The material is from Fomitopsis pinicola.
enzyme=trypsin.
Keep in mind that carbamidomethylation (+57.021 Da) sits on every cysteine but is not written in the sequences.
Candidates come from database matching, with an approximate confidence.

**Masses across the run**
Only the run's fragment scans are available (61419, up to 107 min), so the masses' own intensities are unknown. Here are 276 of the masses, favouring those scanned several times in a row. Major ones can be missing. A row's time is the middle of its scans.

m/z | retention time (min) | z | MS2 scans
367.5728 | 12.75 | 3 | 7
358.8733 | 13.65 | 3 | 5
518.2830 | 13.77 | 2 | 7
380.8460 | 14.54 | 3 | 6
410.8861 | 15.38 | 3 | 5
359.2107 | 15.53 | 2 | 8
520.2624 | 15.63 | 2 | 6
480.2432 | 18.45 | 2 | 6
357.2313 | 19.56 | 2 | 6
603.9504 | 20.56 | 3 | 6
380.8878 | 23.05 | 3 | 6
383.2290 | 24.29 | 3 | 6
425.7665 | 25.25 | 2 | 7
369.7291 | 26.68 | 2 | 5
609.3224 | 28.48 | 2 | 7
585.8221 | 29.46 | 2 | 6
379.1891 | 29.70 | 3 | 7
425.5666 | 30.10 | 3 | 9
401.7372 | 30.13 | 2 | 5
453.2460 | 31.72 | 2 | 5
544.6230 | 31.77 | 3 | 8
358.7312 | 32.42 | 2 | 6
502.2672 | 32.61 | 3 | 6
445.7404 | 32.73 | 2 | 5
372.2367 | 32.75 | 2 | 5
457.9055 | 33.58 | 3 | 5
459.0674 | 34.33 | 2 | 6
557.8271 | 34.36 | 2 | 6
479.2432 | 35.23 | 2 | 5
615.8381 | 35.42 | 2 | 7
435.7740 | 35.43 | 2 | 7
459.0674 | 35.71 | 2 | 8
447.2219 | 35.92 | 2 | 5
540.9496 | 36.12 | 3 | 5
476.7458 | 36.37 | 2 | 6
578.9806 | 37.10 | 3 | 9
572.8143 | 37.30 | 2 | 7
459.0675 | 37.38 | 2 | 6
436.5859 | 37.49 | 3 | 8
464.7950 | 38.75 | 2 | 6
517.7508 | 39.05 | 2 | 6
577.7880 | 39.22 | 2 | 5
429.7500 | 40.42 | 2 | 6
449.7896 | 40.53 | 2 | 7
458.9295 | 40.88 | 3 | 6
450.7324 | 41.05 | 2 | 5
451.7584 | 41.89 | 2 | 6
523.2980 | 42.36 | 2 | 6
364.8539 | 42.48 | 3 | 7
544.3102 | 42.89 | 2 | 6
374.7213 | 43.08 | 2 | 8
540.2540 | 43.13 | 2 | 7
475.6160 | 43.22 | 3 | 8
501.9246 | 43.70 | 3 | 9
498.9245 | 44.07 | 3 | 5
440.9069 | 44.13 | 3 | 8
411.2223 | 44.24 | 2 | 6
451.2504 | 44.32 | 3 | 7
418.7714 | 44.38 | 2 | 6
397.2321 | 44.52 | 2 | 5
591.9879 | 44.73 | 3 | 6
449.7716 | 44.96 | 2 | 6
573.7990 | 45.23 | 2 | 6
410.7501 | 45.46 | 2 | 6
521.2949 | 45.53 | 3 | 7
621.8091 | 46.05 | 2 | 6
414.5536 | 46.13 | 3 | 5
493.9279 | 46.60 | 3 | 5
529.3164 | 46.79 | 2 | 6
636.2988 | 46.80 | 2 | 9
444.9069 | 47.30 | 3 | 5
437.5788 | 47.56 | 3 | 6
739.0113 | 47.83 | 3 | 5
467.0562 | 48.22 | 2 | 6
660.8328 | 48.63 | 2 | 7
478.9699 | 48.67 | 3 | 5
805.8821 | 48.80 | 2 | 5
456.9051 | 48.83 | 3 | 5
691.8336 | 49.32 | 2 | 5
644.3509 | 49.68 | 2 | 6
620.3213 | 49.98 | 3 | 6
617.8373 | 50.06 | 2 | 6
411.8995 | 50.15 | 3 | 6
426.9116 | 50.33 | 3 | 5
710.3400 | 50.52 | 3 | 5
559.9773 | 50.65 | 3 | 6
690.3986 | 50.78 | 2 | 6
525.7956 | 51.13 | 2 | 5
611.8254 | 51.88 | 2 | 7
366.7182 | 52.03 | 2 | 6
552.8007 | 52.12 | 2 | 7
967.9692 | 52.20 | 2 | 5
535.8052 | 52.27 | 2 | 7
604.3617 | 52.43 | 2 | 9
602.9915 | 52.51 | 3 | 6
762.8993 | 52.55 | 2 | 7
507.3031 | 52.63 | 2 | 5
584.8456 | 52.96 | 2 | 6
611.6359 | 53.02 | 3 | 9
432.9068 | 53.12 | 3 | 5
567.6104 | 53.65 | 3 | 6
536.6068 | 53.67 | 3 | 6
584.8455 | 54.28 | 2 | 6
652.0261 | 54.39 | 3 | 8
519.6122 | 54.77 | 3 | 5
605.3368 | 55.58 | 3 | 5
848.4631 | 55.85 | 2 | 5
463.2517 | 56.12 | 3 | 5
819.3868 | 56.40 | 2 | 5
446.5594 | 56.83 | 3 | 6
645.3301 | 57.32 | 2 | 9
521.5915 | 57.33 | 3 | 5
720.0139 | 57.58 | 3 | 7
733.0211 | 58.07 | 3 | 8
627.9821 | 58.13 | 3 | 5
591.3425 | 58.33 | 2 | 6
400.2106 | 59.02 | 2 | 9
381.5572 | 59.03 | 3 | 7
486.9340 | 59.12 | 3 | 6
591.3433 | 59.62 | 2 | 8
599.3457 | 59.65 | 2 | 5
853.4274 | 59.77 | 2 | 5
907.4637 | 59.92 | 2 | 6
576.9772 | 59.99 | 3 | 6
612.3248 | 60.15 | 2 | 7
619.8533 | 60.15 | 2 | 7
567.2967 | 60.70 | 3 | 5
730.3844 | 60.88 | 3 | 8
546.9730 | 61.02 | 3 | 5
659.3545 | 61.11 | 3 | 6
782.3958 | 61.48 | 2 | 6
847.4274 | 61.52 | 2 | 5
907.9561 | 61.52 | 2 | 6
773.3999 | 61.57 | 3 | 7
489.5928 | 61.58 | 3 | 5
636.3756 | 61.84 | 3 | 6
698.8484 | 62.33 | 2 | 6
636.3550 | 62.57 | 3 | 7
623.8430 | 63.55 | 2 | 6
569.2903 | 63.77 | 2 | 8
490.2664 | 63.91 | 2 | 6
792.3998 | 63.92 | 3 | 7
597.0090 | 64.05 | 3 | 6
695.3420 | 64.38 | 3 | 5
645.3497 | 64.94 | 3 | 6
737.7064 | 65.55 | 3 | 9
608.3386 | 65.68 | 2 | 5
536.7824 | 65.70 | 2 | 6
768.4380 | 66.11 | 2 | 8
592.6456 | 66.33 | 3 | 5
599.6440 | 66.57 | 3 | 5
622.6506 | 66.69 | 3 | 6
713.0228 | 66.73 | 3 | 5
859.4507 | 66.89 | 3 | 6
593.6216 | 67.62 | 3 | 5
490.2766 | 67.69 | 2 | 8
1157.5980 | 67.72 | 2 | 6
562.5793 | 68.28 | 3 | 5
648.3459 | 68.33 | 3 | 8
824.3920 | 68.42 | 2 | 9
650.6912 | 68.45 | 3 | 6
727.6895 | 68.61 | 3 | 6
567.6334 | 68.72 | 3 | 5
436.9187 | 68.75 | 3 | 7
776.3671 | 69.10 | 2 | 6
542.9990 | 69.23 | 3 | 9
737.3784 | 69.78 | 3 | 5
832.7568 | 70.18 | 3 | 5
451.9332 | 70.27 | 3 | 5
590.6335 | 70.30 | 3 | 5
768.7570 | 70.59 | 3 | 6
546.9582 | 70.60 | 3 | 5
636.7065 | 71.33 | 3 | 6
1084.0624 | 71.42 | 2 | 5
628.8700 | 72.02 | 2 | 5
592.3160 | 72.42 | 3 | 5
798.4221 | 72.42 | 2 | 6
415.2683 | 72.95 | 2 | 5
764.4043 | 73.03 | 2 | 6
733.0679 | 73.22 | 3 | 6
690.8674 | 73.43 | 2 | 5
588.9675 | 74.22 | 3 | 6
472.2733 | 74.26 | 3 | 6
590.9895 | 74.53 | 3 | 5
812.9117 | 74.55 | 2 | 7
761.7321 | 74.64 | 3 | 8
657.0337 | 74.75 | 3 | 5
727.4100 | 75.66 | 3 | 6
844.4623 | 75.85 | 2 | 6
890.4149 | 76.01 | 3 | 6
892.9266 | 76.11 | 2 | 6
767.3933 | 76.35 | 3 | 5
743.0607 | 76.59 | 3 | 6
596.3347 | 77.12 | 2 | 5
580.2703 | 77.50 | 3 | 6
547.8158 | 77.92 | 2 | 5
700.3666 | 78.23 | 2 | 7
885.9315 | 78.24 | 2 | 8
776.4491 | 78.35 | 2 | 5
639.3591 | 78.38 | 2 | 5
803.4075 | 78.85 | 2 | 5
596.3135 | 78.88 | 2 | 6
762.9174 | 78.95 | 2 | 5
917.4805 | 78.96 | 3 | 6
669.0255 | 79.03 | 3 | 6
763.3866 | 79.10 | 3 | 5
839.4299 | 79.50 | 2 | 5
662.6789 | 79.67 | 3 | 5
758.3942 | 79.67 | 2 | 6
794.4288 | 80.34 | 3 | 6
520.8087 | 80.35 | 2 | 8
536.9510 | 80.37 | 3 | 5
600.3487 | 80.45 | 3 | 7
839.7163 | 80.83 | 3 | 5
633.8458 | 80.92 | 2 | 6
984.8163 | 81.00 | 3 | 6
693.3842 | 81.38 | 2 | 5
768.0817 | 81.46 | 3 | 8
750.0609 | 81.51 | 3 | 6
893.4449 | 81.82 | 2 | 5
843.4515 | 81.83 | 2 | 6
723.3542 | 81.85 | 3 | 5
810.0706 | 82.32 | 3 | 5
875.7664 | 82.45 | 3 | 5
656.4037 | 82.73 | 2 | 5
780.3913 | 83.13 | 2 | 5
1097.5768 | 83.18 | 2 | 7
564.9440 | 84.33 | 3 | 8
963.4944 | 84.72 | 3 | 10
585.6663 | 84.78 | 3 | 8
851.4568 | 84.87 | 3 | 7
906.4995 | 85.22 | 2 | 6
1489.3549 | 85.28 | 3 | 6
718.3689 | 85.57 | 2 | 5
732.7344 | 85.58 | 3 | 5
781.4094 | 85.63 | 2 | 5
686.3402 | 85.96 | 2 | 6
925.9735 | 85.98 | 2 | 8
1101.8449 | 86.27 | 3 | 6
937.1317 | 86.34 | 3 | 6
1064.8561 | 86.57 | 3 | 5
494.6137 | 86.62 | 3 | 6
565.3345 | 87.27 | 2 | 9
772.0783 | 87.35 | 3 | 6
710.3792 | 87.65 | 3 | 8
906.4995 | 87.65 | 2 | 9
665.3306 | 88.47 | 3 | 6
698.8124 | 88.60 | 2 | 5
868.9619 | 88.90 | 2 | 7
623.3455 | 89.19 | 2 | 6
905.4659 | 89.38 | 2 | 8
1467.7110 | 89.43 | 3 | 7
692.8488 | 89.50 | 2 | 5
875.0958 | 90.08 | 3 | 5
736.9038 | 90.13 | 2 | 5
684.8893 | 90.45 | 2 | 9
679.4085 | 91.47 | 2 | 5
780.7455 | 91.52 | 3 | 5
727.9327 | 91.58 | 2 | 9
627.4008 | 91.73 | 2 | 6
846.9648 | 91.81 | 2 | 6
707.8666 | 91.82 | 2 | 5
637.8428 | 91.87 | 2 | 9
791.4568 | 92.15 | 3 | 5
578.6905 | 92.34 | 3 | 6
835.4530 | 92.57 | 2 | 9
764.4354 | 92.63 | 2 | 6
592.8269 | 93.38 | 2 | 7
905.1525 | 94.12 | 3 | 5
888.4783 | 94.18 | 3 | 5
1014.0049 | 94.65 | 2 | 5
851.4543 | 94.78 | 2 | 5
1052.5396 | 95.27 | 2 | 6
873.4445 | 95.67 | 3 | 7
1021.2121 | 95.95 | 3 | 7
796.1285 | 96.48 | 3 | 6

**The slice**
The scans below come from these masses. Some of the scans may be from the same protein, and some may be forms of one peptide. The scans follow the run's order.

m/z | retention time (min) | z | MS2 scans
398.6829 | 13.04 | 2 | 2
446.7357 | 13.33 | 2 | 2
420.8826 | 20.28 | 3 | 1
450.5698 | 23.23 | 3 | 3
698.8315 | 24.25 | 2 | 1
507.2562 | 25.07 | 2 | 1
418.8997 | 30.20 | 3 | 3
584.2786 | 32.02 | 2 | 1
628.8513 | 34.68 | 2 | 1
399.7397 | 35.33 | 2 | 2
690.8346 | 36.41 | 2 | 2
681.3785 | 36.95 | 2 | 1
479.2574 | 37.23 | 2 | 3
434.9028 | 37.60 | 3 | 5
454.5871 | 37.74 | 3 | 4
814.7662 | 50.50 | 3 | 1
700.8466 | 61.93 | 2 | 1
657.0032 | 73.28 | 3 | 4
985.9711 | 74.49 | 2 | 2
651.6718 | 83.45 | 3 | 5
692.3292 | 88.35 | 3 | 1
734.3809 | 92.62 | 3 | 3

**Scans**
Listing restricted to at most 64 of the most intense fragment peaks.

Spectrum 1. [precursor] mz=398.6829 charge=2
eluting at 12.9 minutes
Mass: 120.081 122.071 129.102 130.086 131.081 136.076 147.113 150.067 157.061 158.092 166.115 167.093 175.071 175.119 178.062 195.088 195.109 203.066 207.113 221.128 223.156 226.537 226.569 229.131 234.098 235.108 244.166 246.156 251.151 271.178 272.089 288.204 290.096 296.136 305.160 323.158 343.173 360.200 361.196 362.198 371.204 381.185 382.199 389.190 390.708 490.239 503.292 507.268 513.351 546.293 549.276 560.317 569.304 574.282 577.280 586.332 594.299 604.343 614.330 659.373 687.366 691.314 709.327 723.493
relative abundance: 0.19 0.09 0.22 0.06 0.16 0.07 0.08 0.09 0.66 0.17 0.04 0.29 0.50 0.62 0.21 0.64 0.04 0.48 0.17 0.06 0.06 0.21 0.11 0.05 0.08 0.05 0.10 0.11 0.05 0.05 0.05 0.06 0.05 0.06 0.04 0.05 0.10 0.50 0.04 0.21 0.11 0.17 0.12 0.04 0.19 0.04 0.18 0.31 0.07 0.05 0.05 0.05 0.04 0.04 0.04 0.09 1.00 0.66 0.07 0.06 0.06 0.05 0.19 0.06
Candidate: SDSFNAR
Confidence in the match: 99%
Protein: UTP--glucose-1-phosphate uridylyltransferase (FOMPIDRAFT_1160135, S8EHB2, Fomitopsis schrenkii)
Identified fragments:
- 594.299: y(5)
- 175.119: y(1)
- 175.071: a(2)
- 360.200: y(3)
- 203.066: b(2)
- 507.268: y(4)
- 709.327: y(6)
- 120.081: immonium F
- 207.113: int SF-CO
- 158.092: y(1)-NH3
- 246.156: y(2)
- 343.173: y(3)-NH3
- 229.131: y(2)-NH3
- 272.089: b(3)-H2O
- 235.108: int SF
- 290.096: b(3)
- 691.314: y(6)-H2O
- 490.239: y(4)-NH3

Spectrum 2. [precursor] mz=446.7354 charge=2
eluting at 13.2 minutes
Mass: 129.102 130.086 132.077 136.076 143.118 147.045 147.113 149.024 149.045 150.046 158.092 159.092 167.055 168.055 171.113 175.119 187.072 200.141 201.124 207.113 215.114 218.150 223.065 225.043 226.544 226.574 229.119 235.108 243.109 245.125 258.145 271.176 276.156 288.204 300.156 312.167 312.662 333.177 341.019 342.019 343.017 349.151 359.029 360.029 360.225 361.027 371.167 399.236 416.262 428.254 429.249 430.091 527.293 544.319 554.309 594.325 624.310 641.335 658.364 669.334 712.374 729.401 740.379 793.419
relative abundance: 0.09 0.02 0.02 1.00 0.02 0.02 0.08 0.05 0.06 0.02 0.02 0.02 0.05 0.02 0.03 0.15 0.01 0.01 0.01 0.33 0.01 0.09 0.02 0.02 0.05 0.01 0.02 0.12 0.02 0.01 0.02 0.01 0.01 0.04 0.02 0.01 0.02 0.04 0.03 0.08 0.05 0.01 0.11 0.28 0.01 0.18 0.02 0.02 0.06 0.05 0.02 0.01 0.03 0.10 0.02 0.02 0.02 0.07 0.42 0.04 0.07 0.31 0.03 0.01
Candidate: YANQQLR
Confidence in the match: 99%
Protein: UTP--glucose-1-phosphate uridylyltransferase (FOMPIDRAFT_1160135, S8EHB2, Fomitopsis schrenkii)
Identified fragments:
- 136.076: immonium Y
- 658.364: y(5)
- 207.113: a(2)
- 729.401: y(6)
- 175.119: y(1)
- 235.108: b(2)
- 544.319: y(4)
- 712.374: y(6)-NH3
- 641.335: y(5)-NH3
- 416.262: y(3)
- 288.204: y(2)
- 527.293: y(4)-NH3
- 158.092: y(1)-NH3
- 243.109: int NQ
- 399.236: y(3)-NH3
- 371.167: int NQQ
- 215.114: int NQ-CO
- 349.151: b(3)
- 271.176: y(2)-NH3

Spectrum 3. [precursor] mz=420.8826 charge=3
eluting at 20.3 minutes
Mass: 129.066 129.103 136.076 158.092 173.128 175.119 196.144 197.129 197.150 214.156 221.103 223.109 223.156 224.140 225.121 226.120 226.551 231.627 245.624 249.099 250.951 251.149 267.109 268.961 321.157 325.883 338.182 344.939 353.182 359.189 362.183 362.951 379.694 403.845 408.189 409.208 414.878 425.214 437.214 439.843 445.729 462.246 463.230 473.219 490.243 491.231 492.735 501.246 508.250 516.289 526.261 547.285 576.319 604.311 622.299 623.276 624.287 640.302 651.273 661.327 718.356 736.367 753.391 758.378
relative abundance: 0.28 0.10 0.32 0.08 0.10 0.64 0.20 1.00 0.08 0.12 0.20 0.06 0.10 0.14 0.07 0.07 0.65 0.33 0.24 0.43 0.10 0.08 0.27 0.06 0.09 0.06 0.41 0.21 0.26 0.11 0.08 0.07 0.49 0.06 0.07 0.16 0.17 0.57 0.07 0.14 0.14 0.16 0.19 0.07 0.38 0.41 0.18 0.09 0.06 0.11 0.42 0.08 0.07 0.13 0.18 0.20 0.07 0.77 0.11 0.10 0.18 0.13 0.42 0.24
Candidate: QIEHLNTSYR
Confidence in the match: 99%
Protein: UTP--glucose-1-phosphate uridylyltransferase (FOMPIDRAFT_1160135, S8EHB2, Fomitopsis schrenkii)
Identified fragments:
- 640.302: y(5)
- 175.119: y(1)
- 425.214: y(3)
- 249.099: int EH-H2O
- 526.261: y(4)
- 753.391: y(6)
- 338.182: y(2)
- 490.243: b(4)-H2O
- 136.076: immonium Y
- 267.109: int EH
- 353.182: b(3)-H2O
- 245.624: b(4)-H2O++
- 623.276: y(5)-NH3
- 622.299: y(5)-H2O
- 718.356: b(6)-NH3
- 414.878: precursor-H2O+++
- 224.140: b(2)-H2O
- 445.729: y(7)++
- 736.367: y(6)-NH3
- 604.311: b(5)-NH3
- 214.156: a(2)
- 359.189: b(6)-H2O++
- 223.156: int HL-CO
- 321.157: y(2)-NH3
- 501.246: y(8)-H2O++
- 158.092: y(1)-NH3
- 251.149: int HL
- 225.121: b(2)-NH3
- 437.214: y(7)-NH3++
- 408.189: y(3)-NH3
- 508.250: b(4)

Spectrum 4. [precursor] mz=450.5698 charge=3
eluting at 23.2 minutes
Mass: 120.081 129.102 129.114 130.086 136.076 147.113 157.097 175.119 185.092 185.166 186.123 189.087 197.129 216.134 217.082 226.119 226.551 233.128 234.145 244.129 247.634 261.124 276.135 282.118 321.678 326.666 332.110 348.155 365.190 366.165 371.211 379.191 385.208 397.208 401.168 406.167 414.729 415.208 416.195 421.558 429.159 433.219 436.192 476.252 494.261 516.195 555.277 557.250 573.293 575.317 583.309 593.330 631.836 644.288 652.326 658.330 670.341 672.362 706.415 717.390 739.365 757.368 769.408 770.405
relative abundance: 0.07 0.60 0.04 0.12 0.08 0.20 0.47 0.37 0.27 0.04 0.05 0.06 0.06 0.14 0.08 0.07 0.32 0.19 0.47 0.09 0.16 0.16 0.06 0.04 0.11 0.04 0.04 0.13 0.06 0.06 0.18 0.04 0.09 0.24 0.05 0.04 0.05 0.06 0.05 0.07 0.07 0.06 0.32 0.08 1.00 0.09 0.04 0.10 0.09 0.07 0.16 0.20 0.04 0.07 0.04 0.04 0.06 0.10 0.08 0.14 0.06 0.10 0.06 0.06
Candidate: SPSEDKIVPYSK
Confidence in the match: 99%
Protein: UTP--glucose-1-phosphate uridylyltransferase (FOMPIDRAFT_1160135, S8EHB2, Fomitopsis schrenkii)
Identified fragments:
- 494.261: y(4)
- 129.102: y(1)-H2O
- 157.097: a(2)
- 234.145: y(2)
- 185.092: b(2)
- 397.208: y(3)
- 593.330: y(5)
- 147.113: y(1)
- 233.128: int PY-CO
- 583.309: y(10)++
- 247.634: y(4)++
- 261.124: int PY
- 216.134: y(2)-H2O
- 348.155: int PYS
- 130.086: y(1)-NH3
- 757.368: b(7)
- 244.129: a(3)
- 516.195: b(5)
- 217.082: int SE
- 136.076: immonium Y
- 706.415: y(6)
- 476.252: y(4)-H2O
- 575.317: y(5)-H2O
- 421.558: y(11)+++
- 429.159: int PSED
- 644.288: b(6)
- 670.341: int PSEDKI
- 189.087: int SE-CO
- 739.365: b(7)-H2O
- 197.129: int VP
- 401.168: b(4)
- 332.110: int SED
- 631.836: y(11)++
- 379.191: b(7)++

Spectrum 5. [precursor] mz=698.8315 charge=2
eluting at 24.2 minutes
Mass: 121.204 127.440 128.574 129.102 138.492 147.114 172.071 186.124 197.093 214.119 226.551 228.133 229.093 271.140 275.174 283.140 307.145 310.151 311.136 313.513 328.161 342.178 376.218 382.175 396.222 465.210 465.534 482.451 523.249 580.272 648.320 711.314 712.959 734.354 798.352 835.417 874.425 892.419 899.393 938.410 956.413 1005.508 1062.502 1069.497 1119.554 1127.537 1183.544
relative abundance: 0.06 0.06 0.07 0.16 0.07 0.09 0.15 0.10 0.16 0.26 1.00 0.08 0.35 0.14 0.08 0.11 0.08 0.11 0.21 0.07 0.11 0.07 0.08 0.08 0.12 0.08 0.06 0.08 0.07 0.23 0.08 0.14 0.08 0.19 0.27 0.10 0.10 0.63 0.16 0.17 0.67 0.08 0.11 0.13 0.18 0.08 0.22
Candidate: VNGGLGTSMGM(ox)TGAK
Confidence in the match: 98%
Protein: UTP--glucose-1-phosphate uridylyltransferase (FOMPIDRAFT_1160135, S8EHB2, Fomitopsis schrenkii)
Identified fragments:
- 956.413: y(10)
- 892.419: y(10)-CH4SO
- 229.093: int NGG
- 798.352: y(8)
- 214.119: b(2)
- 580.272: y(6)
- 1183.544: y(13)
- 311.136: b(4)-NH3
- 734.354: y(8)-CH4SO
- 938.410: y(10)-H2O
- 129.102: y(1)-H2O
- 197.093: b(2)-NH3
- 899.393: y(9)
- 172.071: int NG
- 711.314: y(7)
- 271.140: b(3)
- 1069.497: y(11)
- 328.161: b(4)
- 310.151: b(4)-H2O
- 874.425: b(10)
- 186.124: a(2)
- 147.114: y(1)
- 376.218: y(4)
- 1005.508: y(11)-CH4SO
- 275.174: y(3)
- 228.133: int GGL
- 342.178: int NGGL
- 523.249: y(5)

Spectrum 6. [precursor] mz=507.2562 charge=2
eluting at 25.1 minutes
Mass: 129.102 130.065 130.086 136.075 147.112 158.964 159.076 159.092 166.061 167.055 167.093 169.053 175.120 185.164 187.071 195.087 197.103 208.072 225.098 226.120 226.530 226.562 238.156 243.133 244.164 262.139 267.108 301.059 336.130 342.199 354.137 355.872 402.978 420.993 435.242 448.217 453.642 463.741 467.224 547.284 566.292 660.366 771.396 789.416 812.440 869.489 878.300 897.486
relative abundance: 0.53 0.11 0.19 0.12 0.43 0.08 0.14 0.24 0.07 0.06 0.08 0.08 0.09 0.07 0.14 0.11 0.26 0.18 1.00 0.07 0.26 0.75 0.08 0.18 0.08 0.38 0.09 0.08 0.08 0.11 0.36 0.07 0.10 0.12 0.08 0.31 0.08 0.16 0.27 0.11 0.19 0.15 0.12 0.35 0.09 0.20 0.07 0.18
Candidate: SHELVWDK
Confidence in the match: 99%
Protein: UTP--glucose-1-phosphate uridylyltransferase (FOMPIDRAFT_1160135, S8EHB2, Fomitopsis schrenkii)
Identified fragments:
- 225.098: b(2)
- 129.102: y(1)-H2O
- 147.112: y(1)
- 262.139: y(2)
- 354.137: b(3)
- 789.416: y(6)
- 448.217: y(3)
- 467.224: b(4)
- 197.103: a(2)
- 159.092: immonium W
- 130.086: y(1)-NH3
- 566.292: b(5)
- 243.133: int EL
- 463.741: y(7)++
- 660.366: y(5)
- 771.396: y(6)-H2O
- 547.284: y(4)
- 342.199: int ELV
- 267.108: int HE
- 336.130: b(3)-H2O

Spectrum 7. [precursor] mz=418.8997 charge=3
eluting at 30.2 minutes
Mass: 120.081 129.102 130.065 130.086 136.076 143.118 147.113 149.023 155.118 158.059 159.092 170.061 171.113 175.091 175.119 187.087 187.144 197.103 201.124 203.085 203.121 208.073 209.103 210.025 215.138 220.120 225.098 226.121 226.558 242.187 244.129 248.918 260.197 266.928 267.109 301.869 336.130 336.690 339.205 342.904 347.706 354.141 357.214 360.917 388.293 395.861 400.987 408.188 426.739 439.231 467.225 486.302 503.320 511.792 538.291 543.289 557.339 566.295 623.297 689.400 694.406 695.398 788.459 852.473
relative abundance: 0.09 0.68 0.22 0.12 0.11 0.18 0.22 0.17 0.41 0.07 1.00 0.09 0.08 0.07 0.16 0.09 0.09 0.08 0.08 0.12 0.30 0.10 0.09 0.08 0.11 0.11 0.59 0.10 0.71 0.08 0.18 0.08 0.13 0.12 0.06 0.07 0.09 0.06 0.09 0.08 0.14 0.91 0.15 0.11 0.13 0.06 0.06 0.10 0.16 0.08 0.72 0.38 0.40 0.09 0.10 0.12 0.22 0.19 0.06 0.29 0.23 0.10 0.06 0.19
Relative to scan 6, this peptide measures about 241.18 Da heavier. Shared peaks include scan 6's b(2), b(3), b(4), b(5) and y(1). Shifted by that mass: scan 6's y(2) to 503.320 (y(4) here), y(3) to 689.400 (y(5) here), y(4) to 788.459 (y(6) here).
Candidate: SHELVWDKIK
Confidence in the match: 99%
Protein: UTP--glucose-1-phosphate uridylyltransferase (FOMPIDRAFT_1160135, S8EHB2, Fomitopsis schrenkii)
Identified fragments:
- 159.092: immonium W
- 354.141: b(3)
- 467.225: b(4)
- 129.102: y(1)-H2O
- 225.098: b(2)
- 503.320: y(4)
- 689.400: y(5)
- 147.113: y(1)
- 566.295: b(5)
- 244.129: int DK
- 357.214: int DKI
- 388.293: y(3)
- 260.197: y(2)
- 543.289: int WDKI
- 130.086: y(1)-NH3
- 336.130: b(3)-H2O
- 197.103: a(2)
- 242.187: y(2)-H2O
- 439.231: a(4)
- 788.459: y(6)
- 336.690: y(5)-NH3++
- 267.109: int HE

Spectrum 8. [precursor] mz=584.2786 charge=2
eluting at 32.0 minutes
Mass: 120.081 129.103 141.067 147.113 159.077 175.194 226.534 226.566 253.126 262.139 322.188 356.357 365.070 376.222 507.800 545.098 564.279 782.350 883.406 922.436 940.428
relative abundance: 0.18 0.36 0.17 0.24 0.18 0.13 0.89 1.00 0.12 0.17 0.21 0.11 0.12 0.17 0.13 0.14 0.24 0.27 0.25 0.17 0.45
Candidate: GGLGTSMGMTGAK
Confidence in the match: 99%
Protein: UTP--glucose-1-phosphate uridylyltransferase (FOMPIDRAFT_1160135, S8EHB2, Fomitopsis schrenkii)
Identified fragments:
- 940.428: y(10)
- 129.103: y(1)-H2O
- 782.350: y(8)
- 883.406: y(9)
- 564.279: y(6)
- 147.113: y(1)
- 376.222: y(4)

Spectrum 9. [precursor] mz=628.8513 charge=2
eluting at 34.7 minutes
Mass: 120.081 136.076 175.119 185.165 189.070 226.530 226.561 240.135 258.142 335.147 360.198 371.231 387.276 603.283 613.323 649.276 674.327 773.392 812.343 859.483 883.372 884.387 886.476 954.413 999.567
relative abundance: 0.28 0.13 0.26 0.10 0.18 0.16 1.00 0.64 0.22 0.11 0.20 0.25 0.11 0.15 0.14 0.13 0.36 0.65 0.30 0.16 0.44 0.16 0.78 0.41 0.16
Candidate: GTVIIVANEGQR
Confidence in the match: 99%
Protein: a variant or close relative of UTP--glucose-1-phosphate uridylyltransferase (FOMPIDRAFT_1160135, S8EHB2, Fomitopsis schrenkii)
Identified fragments:
- 886.476: y(8)
- 773.392: y(7)
- 240.135: b(3)-H2O
- 674.327: y(6)
- 175.119: y(1)
- 371.231: b(4)
- 258.142: b(3)
- 360.198: y(3)
- 999.567: y(9)
- 603.283: y(5)
Probably mixed in: MGIAAYNAECR (2+), giving b(2) 189.070, y(2) 335.147, y(5) 649.276, y(6) 812.343, y(7) 883.372, y(8) 954.413

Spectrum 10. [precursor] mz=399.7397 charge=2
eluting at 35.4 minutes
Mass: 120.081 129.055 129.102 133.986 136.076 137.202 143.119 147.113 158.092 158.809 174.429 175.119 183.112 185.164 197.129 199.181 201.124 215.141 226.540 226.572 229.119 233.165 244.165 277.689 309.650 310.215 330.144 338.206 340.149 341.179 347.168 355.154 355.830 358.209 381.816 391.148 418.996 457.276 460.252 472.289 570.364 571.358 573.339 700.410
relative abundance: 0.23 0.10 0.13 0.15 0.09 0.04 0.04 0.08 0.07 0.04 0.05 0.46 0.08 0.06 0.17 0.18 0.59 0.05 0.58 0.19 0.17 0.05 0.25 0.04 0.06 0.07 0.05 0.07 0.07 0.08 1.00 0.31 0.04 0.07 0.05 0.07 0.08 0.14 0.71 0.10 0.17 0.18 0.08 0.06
Candidate: DLLVNPK
Confidence in the match: 50%
Competing matches: DIIVNPK (prob. 50%)
I/L variants: identical fragment masses.
Protein: a variant or close relative of UTP--glucose-1-phosphate uridylyltransferase (FOMPIDRAFT_1160135, S8EHB2, Fomitopsis schrenkii)
Identified fragments (first sequence):
- 201.124: a(2)
- 244.165: y(2)
- 570.364: y(5)
- 229.119: b(2)
- 457.276: y(4)
- 129.102: y(1)-H2O
- 147.113: y(1)
- 341.179: y(3)-NH3
- 358.209: y(3)

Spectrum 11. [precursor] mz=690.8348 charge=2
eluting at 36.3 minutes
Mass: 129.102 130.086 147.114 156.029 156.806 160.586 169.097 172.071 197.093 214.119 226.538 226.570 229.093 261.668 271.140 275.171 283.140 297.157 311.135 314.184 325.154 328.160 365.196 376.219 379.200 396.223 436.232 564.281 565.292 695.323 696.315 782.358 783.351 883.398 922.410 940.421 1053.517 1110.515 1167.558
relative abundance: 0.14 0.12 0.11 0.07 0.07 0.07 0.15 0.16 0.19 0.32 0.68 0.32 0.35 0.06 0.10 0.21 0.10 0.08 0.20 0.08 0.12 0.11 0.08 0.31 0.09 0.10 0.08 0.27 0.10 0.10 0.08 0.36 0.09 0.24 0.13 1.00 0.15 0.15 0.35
Against scan 5, the neutral mass is about 15.99 Da lighter. The peaks in common include scan 5's b(2), b(3), b(4), y(1), y(3) and y(4). Moved by the same mass: scan 5's y(6) to 564.281, y(7) to 695.323, y(8) to 782.358, y(9) to 883.398, y(10) to 940.421.
Candidate: VNGGLGTSMGMTGAK
Confidence in the match: 99%
Protein: UTP--glucose-1-phosphate uridylyltransferase (FOMPIDRAFT_1160135, S8EHB2, Fomitopsis schrenkii)
Identified fragments:
- 940.421: y(10)
- 782.358: y(8)
- 1167.558: y(13)
- 229.093: int NGG
- 214.119: b(2)
- 376.219: y(4)
- 564.281: y(6)
- 883.398: y(9)
- 275.171: y(3)
- 311.135: b(4)-NH3
- 197.093: b(2)-NH3
- 172.071: int NG
- 1110.515: y(12)
- 1053.517: y(11)
- 129.102: y(1)-H2O
- 922.410: y(10)-H2O
- 130.086: y(1)-NH3
- 328.160: b(4)
- 147.114: y(1)
- 271.140: b(3)
- 695.323: y(7)

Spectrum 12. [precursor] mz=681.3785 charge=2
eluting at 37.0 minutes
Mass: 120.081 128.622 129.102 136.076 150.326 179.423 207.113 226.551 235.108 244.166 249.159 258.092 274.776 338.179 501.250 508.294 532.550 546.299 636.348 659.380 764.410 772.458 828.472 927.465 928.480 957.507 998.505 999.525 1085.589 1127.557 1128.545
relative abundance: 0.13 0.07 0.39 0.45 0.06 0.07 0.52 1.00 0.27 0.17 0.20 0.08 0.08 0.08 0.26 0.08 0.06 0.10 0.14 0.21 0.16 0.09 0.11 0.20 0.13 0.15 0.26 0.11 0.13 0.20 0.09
Candidate: IYKETLLPCPK
Confidence in the match: 99%
Protein: UTP--glucose-1-phosphate uridylyltransferase (FOMPIDRAFT_1160135, S8EHB2, Fomitopsis schrenkii)
Identified fragments:
- 136.076: immonium Y
- 129.102: y(1)-H2O
- 501.250: y(4)
- 249.159: a(2)
- 244.166: y(2)
- 957.507: y(8)
- 828.472: y(7)
Probably mixed in: AYEAYQQAVYR (2+), giving b(2) 235.108, y(5) 636.348, y(6) 764.410, y(7) 927.465, y(8) 998.505, y(9) 1127.557

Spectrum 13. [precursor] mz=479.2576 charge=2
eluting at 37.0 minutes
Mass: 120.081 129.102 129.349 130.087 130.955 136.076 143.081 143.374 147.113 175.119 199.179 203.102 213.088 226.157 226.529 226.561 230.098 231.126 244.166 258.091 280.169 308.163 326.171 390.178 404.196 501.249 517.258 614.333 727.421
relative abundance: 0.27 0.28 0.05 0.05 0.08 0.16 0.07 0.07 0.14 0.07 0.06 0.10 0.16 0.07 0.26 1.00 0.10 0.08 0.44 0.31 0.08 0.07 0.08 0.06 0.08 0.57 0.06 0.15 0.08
Candidate: ETLLPCPK
Confidence in the match: 99%
Protein: UTP--glucose-1-phosphate uridylyltransferase (FOMPIDRAFT_1160135, S8EHB2, Fomitopsis schrenkii)
Identified fragments:
- 501.249: y(4)
- 244.166: y(2)
- 129.102: y(1)-H2O
- 213.088: b(2)-H2O
- 614.333: y(5)
- 147.113: y(1)
- 203.102: a(2)
- 404.196: y(3)
- 326.171: b(3)-H2O
- 727.421: y(6)
- 226.157: y(2)-H2O
- 130.087: y(1)-NH3

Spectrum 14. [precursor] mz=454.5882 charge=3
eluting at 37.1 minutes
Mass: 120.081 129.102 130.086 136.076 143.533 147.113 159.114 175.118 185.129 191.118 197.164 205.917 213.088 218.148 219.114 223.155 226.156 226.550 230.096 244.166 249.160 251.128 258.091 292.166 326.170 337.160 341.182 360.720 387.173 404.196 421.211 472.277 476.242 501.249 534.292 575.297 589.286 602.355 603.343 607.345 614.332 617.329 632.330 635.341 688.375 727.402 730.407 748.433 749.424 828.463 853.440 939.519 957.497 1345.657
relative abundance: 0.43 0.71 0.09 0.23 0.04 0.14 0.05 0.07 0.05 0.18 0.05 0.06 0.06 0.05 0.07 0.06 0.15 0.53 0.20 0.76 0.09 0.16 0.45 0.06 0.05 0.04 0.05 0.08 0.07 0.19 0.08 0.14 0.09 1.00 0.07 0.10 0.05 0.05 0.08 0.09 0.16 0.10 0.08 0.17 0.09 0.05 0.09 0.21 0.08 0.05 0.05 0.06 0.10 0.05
The same neutral mass as scan 12, at another charge and at about the same time. The peaks in common include that scan's y(2), y(4) and y(7).
Candidate: IYKETLLPCPK
Confidence in the match: 99%
Protein: UTP--glucose-1-phosphate uridylyltransferase (FOMPIDRAFT_1160135, S8EHB2, Fomitopsis schrenkii)
Identified fragments:
- 501.249: y(4)
- 244.166: y(2)
- 129.102: y(1)-H2O
- 258.091: int PC
- 136.076: immonium Y
- 230.096: int PC-CO
- 404.196: y(3)
- 635.341: b(5)
- 614.332: y(5)
- 251.128: y(4)++
- 226.156: y(2)-H2O
- 472.277: int KETL
- 147.113: y(1)
- 617.329: b(5)-H2O
- 130.086: y(1)-NH3
- 249.160: a(2)
- 607.345: a(5)
- 730.407: b(6)-H2O
- 421.211: int YKE
- 387.173: y(3)-NH3
- 534.292: b(4)
- 292.166: int YK
- 828.463: y(7)

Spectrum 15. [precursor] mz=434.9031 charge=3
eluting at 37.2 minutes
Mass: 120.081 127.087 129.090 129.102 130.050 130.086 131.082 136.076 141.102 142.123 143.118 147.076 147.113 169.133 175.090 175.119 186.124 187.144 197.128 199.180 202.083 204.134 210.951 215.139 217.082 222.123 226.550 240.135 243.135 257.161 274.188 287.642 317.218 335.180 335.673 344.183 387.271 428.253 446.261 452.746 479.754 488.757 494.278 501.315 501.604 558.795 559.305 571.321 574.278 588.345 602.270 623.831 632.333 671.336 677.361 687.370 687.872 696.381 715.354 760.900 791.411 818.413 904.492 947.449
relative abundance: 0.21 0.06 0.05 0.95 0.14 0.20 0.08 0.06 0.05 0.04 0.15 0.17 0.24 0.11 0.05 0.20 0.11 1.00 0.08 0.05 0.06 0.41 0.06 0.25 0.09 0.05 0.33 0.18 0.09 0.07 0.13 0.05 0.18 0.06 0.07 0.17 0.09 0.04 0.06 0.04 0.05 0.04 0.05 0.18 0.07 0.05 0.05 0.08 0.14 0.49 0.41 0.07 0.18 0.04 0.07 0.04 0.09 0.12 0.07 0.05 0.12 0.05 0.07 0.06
Candidate: AMRNELSNLVR
Confidence in the match: 99%
Protein: UTP--glucose-1-phosphate uridylyltransferase (FOMPIDRAFT_1160135, S8EHB2, Fomitopsis schrenkii)
Identified fragments:
- 588.345: y(5)
- 602.270: b(5)
- 175.119: y(1)
- 501.315: y(4)
- 574.278: a(5)
- 274.188: y(2)
- 387.271: y(3)
- 571.321: y(5)-NH3
- 715.354: b(6)
- 257.161: y(2)-NH3
- 175.090: a(2)

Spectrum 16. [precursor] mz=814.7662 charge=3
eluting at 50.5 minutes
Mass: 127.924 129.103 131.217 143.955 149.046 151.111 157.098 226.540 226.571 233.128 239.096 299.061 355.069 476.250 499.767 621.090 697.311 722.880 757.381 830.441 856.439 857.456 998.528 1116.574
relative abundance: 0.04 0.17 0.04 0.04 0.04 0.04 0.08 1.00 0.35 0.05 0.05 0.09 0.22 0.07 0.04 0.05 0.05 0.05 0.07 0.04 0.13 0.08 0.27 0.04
Candidate: SPSEDKIVPYSKLPAGDVANLNK
Confidence in the match: 60%
Protein: UTP--glucose-1-phosphate uridylyltransferase (FOMPIDRAFT_1160135, S8EHB2, Fomitopsis schrenkii), if the peptide is right
Identified fragments:
- 998.528: y(10)
- 129.103: y(1)-H2O
- 856.439: b(8)
- 157.098: a(2)
- 476.250: int PYSK
- 757.381: b(7)
- 722.880: b(13)++
- 499.767: y(10)++
- 830.441: y(8)
- 1116.574: b(10)

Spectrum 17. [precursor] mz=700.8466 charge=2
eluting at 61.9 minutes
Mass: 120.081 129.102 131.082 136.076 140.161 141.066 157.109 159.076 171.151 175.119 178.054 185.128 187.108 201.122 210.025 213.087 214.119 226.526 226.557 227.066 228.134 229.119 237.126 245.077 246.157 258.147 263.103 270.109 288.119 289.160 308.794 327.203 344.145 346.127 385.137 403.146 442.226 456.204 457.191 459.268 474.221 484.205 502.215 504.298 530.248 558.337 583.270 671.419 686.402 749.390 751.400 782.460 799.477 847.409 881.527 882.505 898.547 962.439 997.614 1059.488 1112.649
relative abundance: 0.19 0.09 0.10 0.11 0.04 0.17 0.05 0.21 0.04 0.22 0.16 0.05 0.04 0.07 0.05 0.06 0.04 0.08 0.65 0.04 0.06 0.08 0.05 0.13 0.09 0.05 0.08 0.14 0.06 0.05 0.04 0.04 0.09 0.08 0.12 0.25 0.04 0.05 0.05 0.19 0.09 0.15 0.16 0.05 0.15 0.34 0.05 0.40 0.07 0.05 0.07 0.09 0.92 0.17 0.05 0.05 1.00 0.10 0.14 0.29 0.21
Candidate: IDIPDGCVLENR
Confidence in the match: 90%
Protein: a variant or close relative of UTP--glucose-1-phosphate uridylyltransferase (FOMPIDRAFT_1160135, S8EHB2, Fomitopsis schrenkii)
Identified fragments:
- 1059.488: y(9)
- 175.119: y(1)
- 847.409: y(7)
- 530.248: y(9)++
- 962.439: y(8)
- 229.119: b(2)
- 201.122: a(2)
- 289.160: y(2)
- 157.109: y(1)-H2O

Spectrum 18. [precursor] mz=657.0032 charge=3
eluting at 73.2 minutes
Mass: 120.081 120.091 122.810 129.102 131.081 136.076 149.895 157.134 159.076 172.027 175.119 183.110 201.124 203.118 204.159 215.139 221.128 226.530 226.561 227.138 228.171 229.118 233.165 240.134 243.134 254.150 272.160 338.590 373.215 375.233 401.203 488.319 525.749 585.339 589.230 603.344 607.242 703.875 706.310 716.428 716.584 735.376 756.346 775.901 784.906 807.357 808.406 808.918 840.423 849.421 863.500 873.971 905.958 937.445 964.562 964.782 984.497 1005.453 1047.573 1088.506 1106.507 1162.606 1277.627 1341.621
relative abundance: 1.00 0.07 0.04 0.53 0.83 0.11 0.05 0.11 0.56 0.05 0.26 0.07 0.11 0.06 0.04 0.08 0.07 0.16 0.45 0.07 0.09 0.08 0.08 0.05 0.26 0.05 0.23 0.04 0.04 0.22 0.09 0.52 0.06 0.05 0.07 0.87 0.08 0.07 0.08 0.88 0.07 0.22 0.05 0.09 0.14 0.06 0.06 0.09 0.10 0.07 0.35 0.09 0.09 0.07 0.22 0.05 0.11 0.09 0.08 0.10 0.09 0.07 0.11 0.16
Candidate: SALEVKDDM(ox)TFLDLTVR
Confidence in the match: 99%
Protein: UTP--glucose-1-phosphate uridylyltransferase (FOMPIDRAFT_1160135, S8EHB2, Fomitopsis schrenkii)
Identified fragments:
- 120.081: immonium F
- 716.428: y(6)
- 603.344: y(5)
- 131.081: a(2)
- 159.076: b(2)
- 488.319: y(4)
- 863.500: y(7)
- 243.134: int LE
- 175.119: y(1)
- 272.160: b(3)
- 375.233: y(3)
- 735.376: y(12)++
- 1341.621: y(11)
- 784.906: y(13)++
- 201.124: int TV
- 1277.627: y(11)-CH4SO
- 1088.506: b(10)-H2O
- 1005.453: b(9)
- 401.203: b(4)
- 1106.507: b(10)
- 775.901: y(13)-H2O++
- 873.971: y(15)-CH4SO++
- 228.171: int VK
- 905.958: y(15)++
- 215.139: int LT
- 229.118: int EV
- 1162.606: y(10)-CH4SO
- 849.421: y(14)++
- 585.339: y(5)-H2O
- 254.150: b(3)-H2O

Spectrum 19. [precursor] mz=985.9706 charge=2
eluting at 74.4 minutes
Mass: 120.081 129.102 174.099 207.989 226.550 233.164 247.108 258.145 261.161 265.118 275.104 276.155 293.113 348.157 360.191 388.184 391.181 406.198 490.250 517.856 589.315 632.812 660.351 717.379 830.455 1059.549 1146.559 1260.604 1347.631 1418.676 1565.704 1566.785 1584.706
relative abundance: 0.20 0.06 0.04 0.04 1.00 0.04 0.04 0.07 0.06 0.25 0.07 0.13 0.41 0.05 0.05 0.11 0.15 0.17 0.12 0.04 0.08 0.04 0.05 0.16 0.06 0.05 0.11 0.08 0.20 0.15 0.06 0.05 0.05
Candidate: EYLFASNSDNLGAVVDEK
Confidence in the match: 99%
Protein: UTP--glucose-1-phosphate uridylyltransferase (FOMPIDRAFT_1160135, S8EHB2, Fomitopsis schrenkii)
Identified fragments:
- 293.113: b(2)
- 265.118: a(2)
- 120.081: immonium F
- 1347.631: y(13)
- 406.198: b(3)
- 717.379: y(7)
- 391.181: y(3)
- 1418.676: y(14)
- 276.155: y(2)
- 490.250: y(4)
- 388.184: b(3)-H2O
- 1146.559: y(11)
- 589.315: y(5)
- 1260.604: y(12)
- 275.104: b(2)-H2O
- 258.145: y(2)-H2O
- 261.161: int LF
- 129.102: y(1)-H2O
- 830.455: y(8)
- 1059.549: y(10)
- 660.351: y(6)
- 233.164: int LF-CO

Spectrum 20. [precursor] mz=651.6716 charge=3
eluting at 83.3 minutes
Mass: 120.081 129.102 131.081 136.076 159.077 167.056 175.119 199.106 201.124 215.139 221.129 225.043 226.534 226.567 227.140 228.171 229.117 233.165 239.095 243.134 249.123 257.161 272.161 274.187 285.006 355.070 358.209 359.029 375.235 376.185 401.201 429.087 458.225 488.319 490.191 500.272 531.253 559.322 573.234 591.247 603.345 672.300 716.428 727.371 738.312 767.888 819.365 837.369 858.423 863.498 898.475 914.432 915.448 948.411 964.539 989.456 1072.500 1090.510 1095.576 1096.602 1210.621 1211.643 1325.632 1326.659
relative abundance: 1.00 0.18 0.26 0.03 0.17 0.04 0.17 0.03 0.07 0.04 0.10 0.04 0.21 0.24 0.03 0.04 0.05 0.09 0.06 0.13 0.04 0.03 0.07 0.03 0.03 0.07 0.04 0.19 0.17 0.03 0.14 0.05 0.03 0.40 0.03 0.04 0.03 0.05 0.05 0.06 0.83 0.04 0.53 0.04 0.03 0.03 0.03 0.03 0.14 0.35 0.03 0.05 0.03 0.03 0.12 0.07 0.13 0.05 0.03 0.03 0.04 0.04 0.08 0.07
Compared with scan 18, the neutral mass is about 15.99 Da lighter. Shared peaks include that scan's b(3), b(4), y(1), y(3), y(4), y(5), y(6) and y(7). Moved by the same mass, divided by the ion's charge: scan 18's b(9) to 989.456, b(10) to 1090.510, y(11) to 1325.632, y(12)++ to 727.371.
Candidate: SALEVKDDMTFLDLTVR
Confidence in the match: 99%
Protein: UTP--glucose-1-phosphate uridylyltransferase (FOMPIDRAFT_1160135, S8EHB2, Fomitopsis schrenkii)
Identified fragments:
- 120.081: immonium F
- 603.345: y(5)
- 716.428: y(6)
- 488.319: y(4)
- 863.498: y(7)
- 131.081: a(2)
- 175.119: y(1)
- 375.235: y(3)
- 159.077: b(2)
- 401.201: b(4)
- 858.423: b(8)
- 243.134: int LE
- 1072.500: b(10)-H2O
- 964.539: y(8)
- 221.129: int TF-CO
- 1325.632: y(11)
- 272.161: b(3)
- 201.124: int TV
- 989.456: b(9)
- 229.117: int EV
- 1090.510: b(10)
- 500.272: b(5)
- 358.209: y(3)-NH3
- 249.123: int TF
- 215.139: int LT
- 727.371: y(12)++
- 228.171: int VK
- 1210.621: y(10)
- 257.161: y(2)-NH3
- 274.187: y(2)
- 1095.576: y(9)
- 458.225: int VKDD
- 376.185: int FLD

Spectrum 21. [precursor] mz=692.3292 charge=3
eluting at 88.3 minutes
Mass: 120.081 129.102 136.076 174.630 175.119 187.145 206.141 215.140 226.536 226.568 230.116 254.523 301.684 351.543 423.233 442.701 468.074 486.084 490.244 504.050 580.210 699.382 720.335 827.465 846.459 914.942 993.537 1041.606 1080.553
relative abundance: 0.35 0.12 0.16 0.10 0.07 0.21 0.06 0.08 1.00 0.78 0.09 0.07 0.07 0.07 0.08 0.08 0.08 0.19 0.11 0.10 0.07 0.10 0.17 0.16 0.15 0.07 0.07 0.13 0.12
Candidate: RAFDTEM(ox)QSFFYLFTR
Confidence in the match: 99%
Protein: UTP--glucose-1-phosphate uridylyltransferase (FOMPIDRAFT_1160135, S8EHB2, Fomitopsis schrenkii)
Identified fragments:
- 120.081: immonium F
- 720.335: b(6)
- 136.076: immonium Y
- 846.459: y(6)
- 1080.553: y(8)
- 490.244: b(4)
- 699.382: y(5)
- 423.233: y(3)
- 175.119: y(1)
- 993.537: y(7)

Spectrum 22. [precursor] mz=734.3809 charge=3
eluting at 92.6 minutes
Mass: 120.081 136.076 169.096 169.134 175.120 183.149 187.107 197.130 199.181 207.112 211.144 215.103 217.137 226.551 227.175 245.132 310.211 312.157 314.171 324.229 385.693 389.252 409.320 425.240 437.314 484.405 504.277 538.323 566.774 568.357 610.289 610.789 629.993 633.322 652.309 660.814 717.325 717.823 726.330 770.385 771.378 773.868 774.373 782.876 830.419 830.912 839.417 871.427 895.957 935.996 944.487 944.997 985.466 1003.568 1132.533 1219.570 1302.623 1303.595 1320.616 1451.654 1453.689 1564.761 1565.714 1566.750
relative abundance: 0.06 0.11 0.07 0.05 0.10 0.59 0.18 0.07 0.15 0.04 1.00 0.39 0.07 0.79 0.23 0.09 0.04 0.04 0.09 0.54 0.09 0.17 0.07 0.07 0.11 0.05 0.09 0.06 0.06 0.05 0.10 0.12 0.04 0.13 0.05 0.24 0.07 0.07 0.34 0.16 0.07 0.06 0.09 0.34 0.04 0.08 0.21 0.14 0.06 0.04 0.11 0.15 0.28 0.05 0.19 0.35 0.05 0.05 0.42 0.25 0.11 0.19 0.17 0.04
Candidate: VDVPLILMTSFNTHEDTLR
Confidence in the match: 99%
Protein: UTP--glucose-1-phosphate uridylyltransferase (FOMPIDRAFT_1160135, S8EHB2, Fomitopsis schrenkii)
Identified fragments:
- 211.144: int PL
- 183.149: int PL-CO
- 324.229: int PLI
- 1320.616: y(11)
- 215.103: b(2)
- 1219.570: y(10)
- 782.876: y(13)++
- 726.330: y(12)++
- 985.466: y(8)
- 1451.654: y(12)
- 660.814: y(11)++
- 227.175: int LI
- 839.417: y(14)++
- 1132.533: y(9)
- 1564.761: y(13)
- 187.107: a(2)
- 389.252: y(3)
- 770.385: y(6)
- 199.181: int LI-CO
- 871.427: y(7)
- 633.322: y(5)
- 610.789: y(10)++ 13C
- 437.314: int PLIL
- 944.487: y(16)++
- 610.289: y(10)++
- 175.120: y(1)
- 774.373: y(13)-NH3++
- 504.277: y(4)
- 314.171: b(3)
- 385.693: y(6)++
- 245.132: int LM
- 830.912: y(14)-NH3++
- 217.137: int LM-CO
- 425.240: int DVPL
- 717.823: y(12)-NH3++
- 197.130: int VP
- 717.325: y(12)-H2O++
- 773.868: y(13)-H2O++
- 895.957: y(15)++
- 120.081: immonium F
- 566.774: y(9)++
- 1303.595: y(11)-NH3
- 169.134: int VP-CO
- 652.309: y(11)-NH3++
- 1302.623: y(11)-H2O
- 629.993: y(16)+++
- 310.211: int VPL
- 312.157: int DVP
- 830.419: y(14)-H2O++

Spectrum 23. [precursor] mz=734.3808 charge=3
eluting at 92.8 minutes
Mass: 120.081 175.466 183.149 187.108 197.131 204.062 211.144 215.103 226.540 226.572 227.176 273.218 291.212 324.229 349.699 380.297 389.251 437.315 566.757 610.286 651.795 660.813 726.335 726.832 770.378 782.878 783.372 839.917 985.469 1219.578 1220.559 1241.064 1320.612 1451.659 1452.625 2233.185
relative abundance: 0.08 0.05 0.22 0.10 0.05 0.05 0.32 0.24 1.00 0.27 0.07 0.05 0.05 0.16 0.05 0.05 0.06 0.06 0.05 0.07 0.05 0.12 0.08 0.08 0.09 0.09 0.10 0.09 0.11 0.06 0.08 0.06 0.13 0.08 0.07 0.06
Same precursor as scan 22 and at about the same time. Recurring here: scan 22's y(8), y(10), y(10)++, y(11), y(11)++, y(12), y(12)++ and y(13)++.
Candidate: VDVPLILMTSFNTHEDTLR
Confidence in the match: 90%
Protein: UTP--glucose-1-phosphate uridylyltransferase (FOMPIDRAFT_1160135, S8EHB2, Fomitopsis schrenkii)
Identified fragments:
- 215.103: b(2)
- 324.229: int PLI
- 1320.612: y(11)
- 660.813: y(11)++
- 985.469: y(8)
- 187.108: a(2)
- 770.378: y(6)
- 782.878: y(13)++
- 726.832: y(12)++ 13C
- 1451.659: y(12)
- 120.081: immonium F
- 726.335: y(12)++
- 610.286: y(10)++
- 437.315: int PLIL
- 1219.578: y(10)
- 389.251: y(3)

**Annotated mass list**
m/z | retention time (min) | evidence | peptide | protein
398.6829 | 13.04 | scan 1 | SDSFNAR | UTP--glucose-1-phosphate uridylyltransferase (S8EHB2)
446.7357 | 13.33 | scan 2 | YANQQLR | UTP--glucose-1-phosphate uridylyltransferase (S8EHB2)
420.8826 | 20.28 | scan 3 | QIEHLNTSYR | UTP--glucose-1-phosphate uridylyltransferase (S8EHB2)
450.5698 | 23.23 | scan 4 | SPSEDKIVPYSK | UTP--glucose-1-phosphate uridylyltransferase (S8EHB2)
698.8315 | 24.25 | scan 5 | VNGGLGTSMGM(ox)TGAK | UTP--glucose-1-phosphate uridylyltransferase (S8EHB2)
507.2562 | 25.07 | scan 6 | SHELVWDK | UTP--glucose-1-phosphate uridylyltransferase (S8EHB2)
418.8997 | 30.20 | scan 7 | SHELVWDKIK | UTP--glucose-1-phosphate uridylyltransferase (S8EHB2)
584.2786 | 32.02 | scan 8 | GGLGTSMGMTGAK | UTP--glucose-1-phosphate uridylyltransferase (S8EHB2)
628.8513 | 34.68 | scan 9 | GTVIIVANEGQR | a variant or close relative of UTP--glucose-1-phosphate uridylyltransferase (S8EHB2)
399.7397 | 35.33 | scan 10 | DLLVNPK (I or L uncertain) | a variant or close relative of UTP--glucose-1-phosphate uridylyltransferase (S8EHB2)
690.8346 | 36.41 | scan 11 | VNGGLGTSMGMTGAK | UTP--glucose-1-phosphate uridylyltransferase (S8EHB2)
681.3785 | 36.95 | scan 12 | IYKETLLPCPK | UTP--glucose-1-phosphate uridylyltransferase (S8EHB2)
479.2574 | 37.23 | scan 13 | ETLLPCPK | UTP--glucose-1-phosphate uridylyltransferase (S8EHB2)
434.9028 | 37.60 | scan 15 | AMRNELSNLVR | UTP--glucose-1-phosphate uridylyltransferase (S8EHB2)
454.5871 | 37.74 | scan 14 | IYKETLLPCPK | UTP--glucose-1-phosphate uridylyltransferase (S8EHB2)
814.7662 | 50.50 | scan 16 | SPSEDKIVPYSKLPAGDVANLNK (uncertain) | UTP--glucose-1-phosphate uridylyltransferase (S8EHB2), if the peptide is right
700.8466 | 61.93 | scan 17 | IDIPDGCVLENR | a variant or close relative of UTP--glucose-1-phosphate uridylyltransferase (S8EHB2)
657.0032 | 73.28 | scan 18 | SALEVKDDM(ox)TFLDLTVR | UTP--glucose-1-phosphate uridylyltransferase (S8EHB2)
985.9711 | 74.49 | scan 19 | EYLFASNSDNLGAVVDEK | UTP--glucose-1-phosphate uridylyltransferase (S8EHB2)
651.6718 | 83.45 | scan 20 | SALEVKDDMTFLDLTVR | UTP--glucose-1-phosphate uridylyltransferase (S8EHB2)
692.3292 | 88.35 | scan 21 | RAFDTEM(ox)QSFFYLFTR | UTP--glucose-1-phosphate uridylyltransferase (S8EHB2)
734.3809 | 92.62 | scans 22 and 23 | VDVPLILMTSFNTHEDTLR | UTP--glucose-1-phosphate uridylyltransferase (S8EHB2)

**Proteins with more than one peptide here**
- Scans 1, 2, 3, 4, 5, 6, 7, 8, 9, 10, 11, 12, 13, 14, 15, 17, 18, 19, 20, 21, 22 and 23: 18 peptides of UTP--glucose-1-phosphate uridylyltransferase (FOMPIDRAFT_1160135, S8EHB2, Fomitopsis schrenkii) or of its close relatives. Scan 16 may belong here too.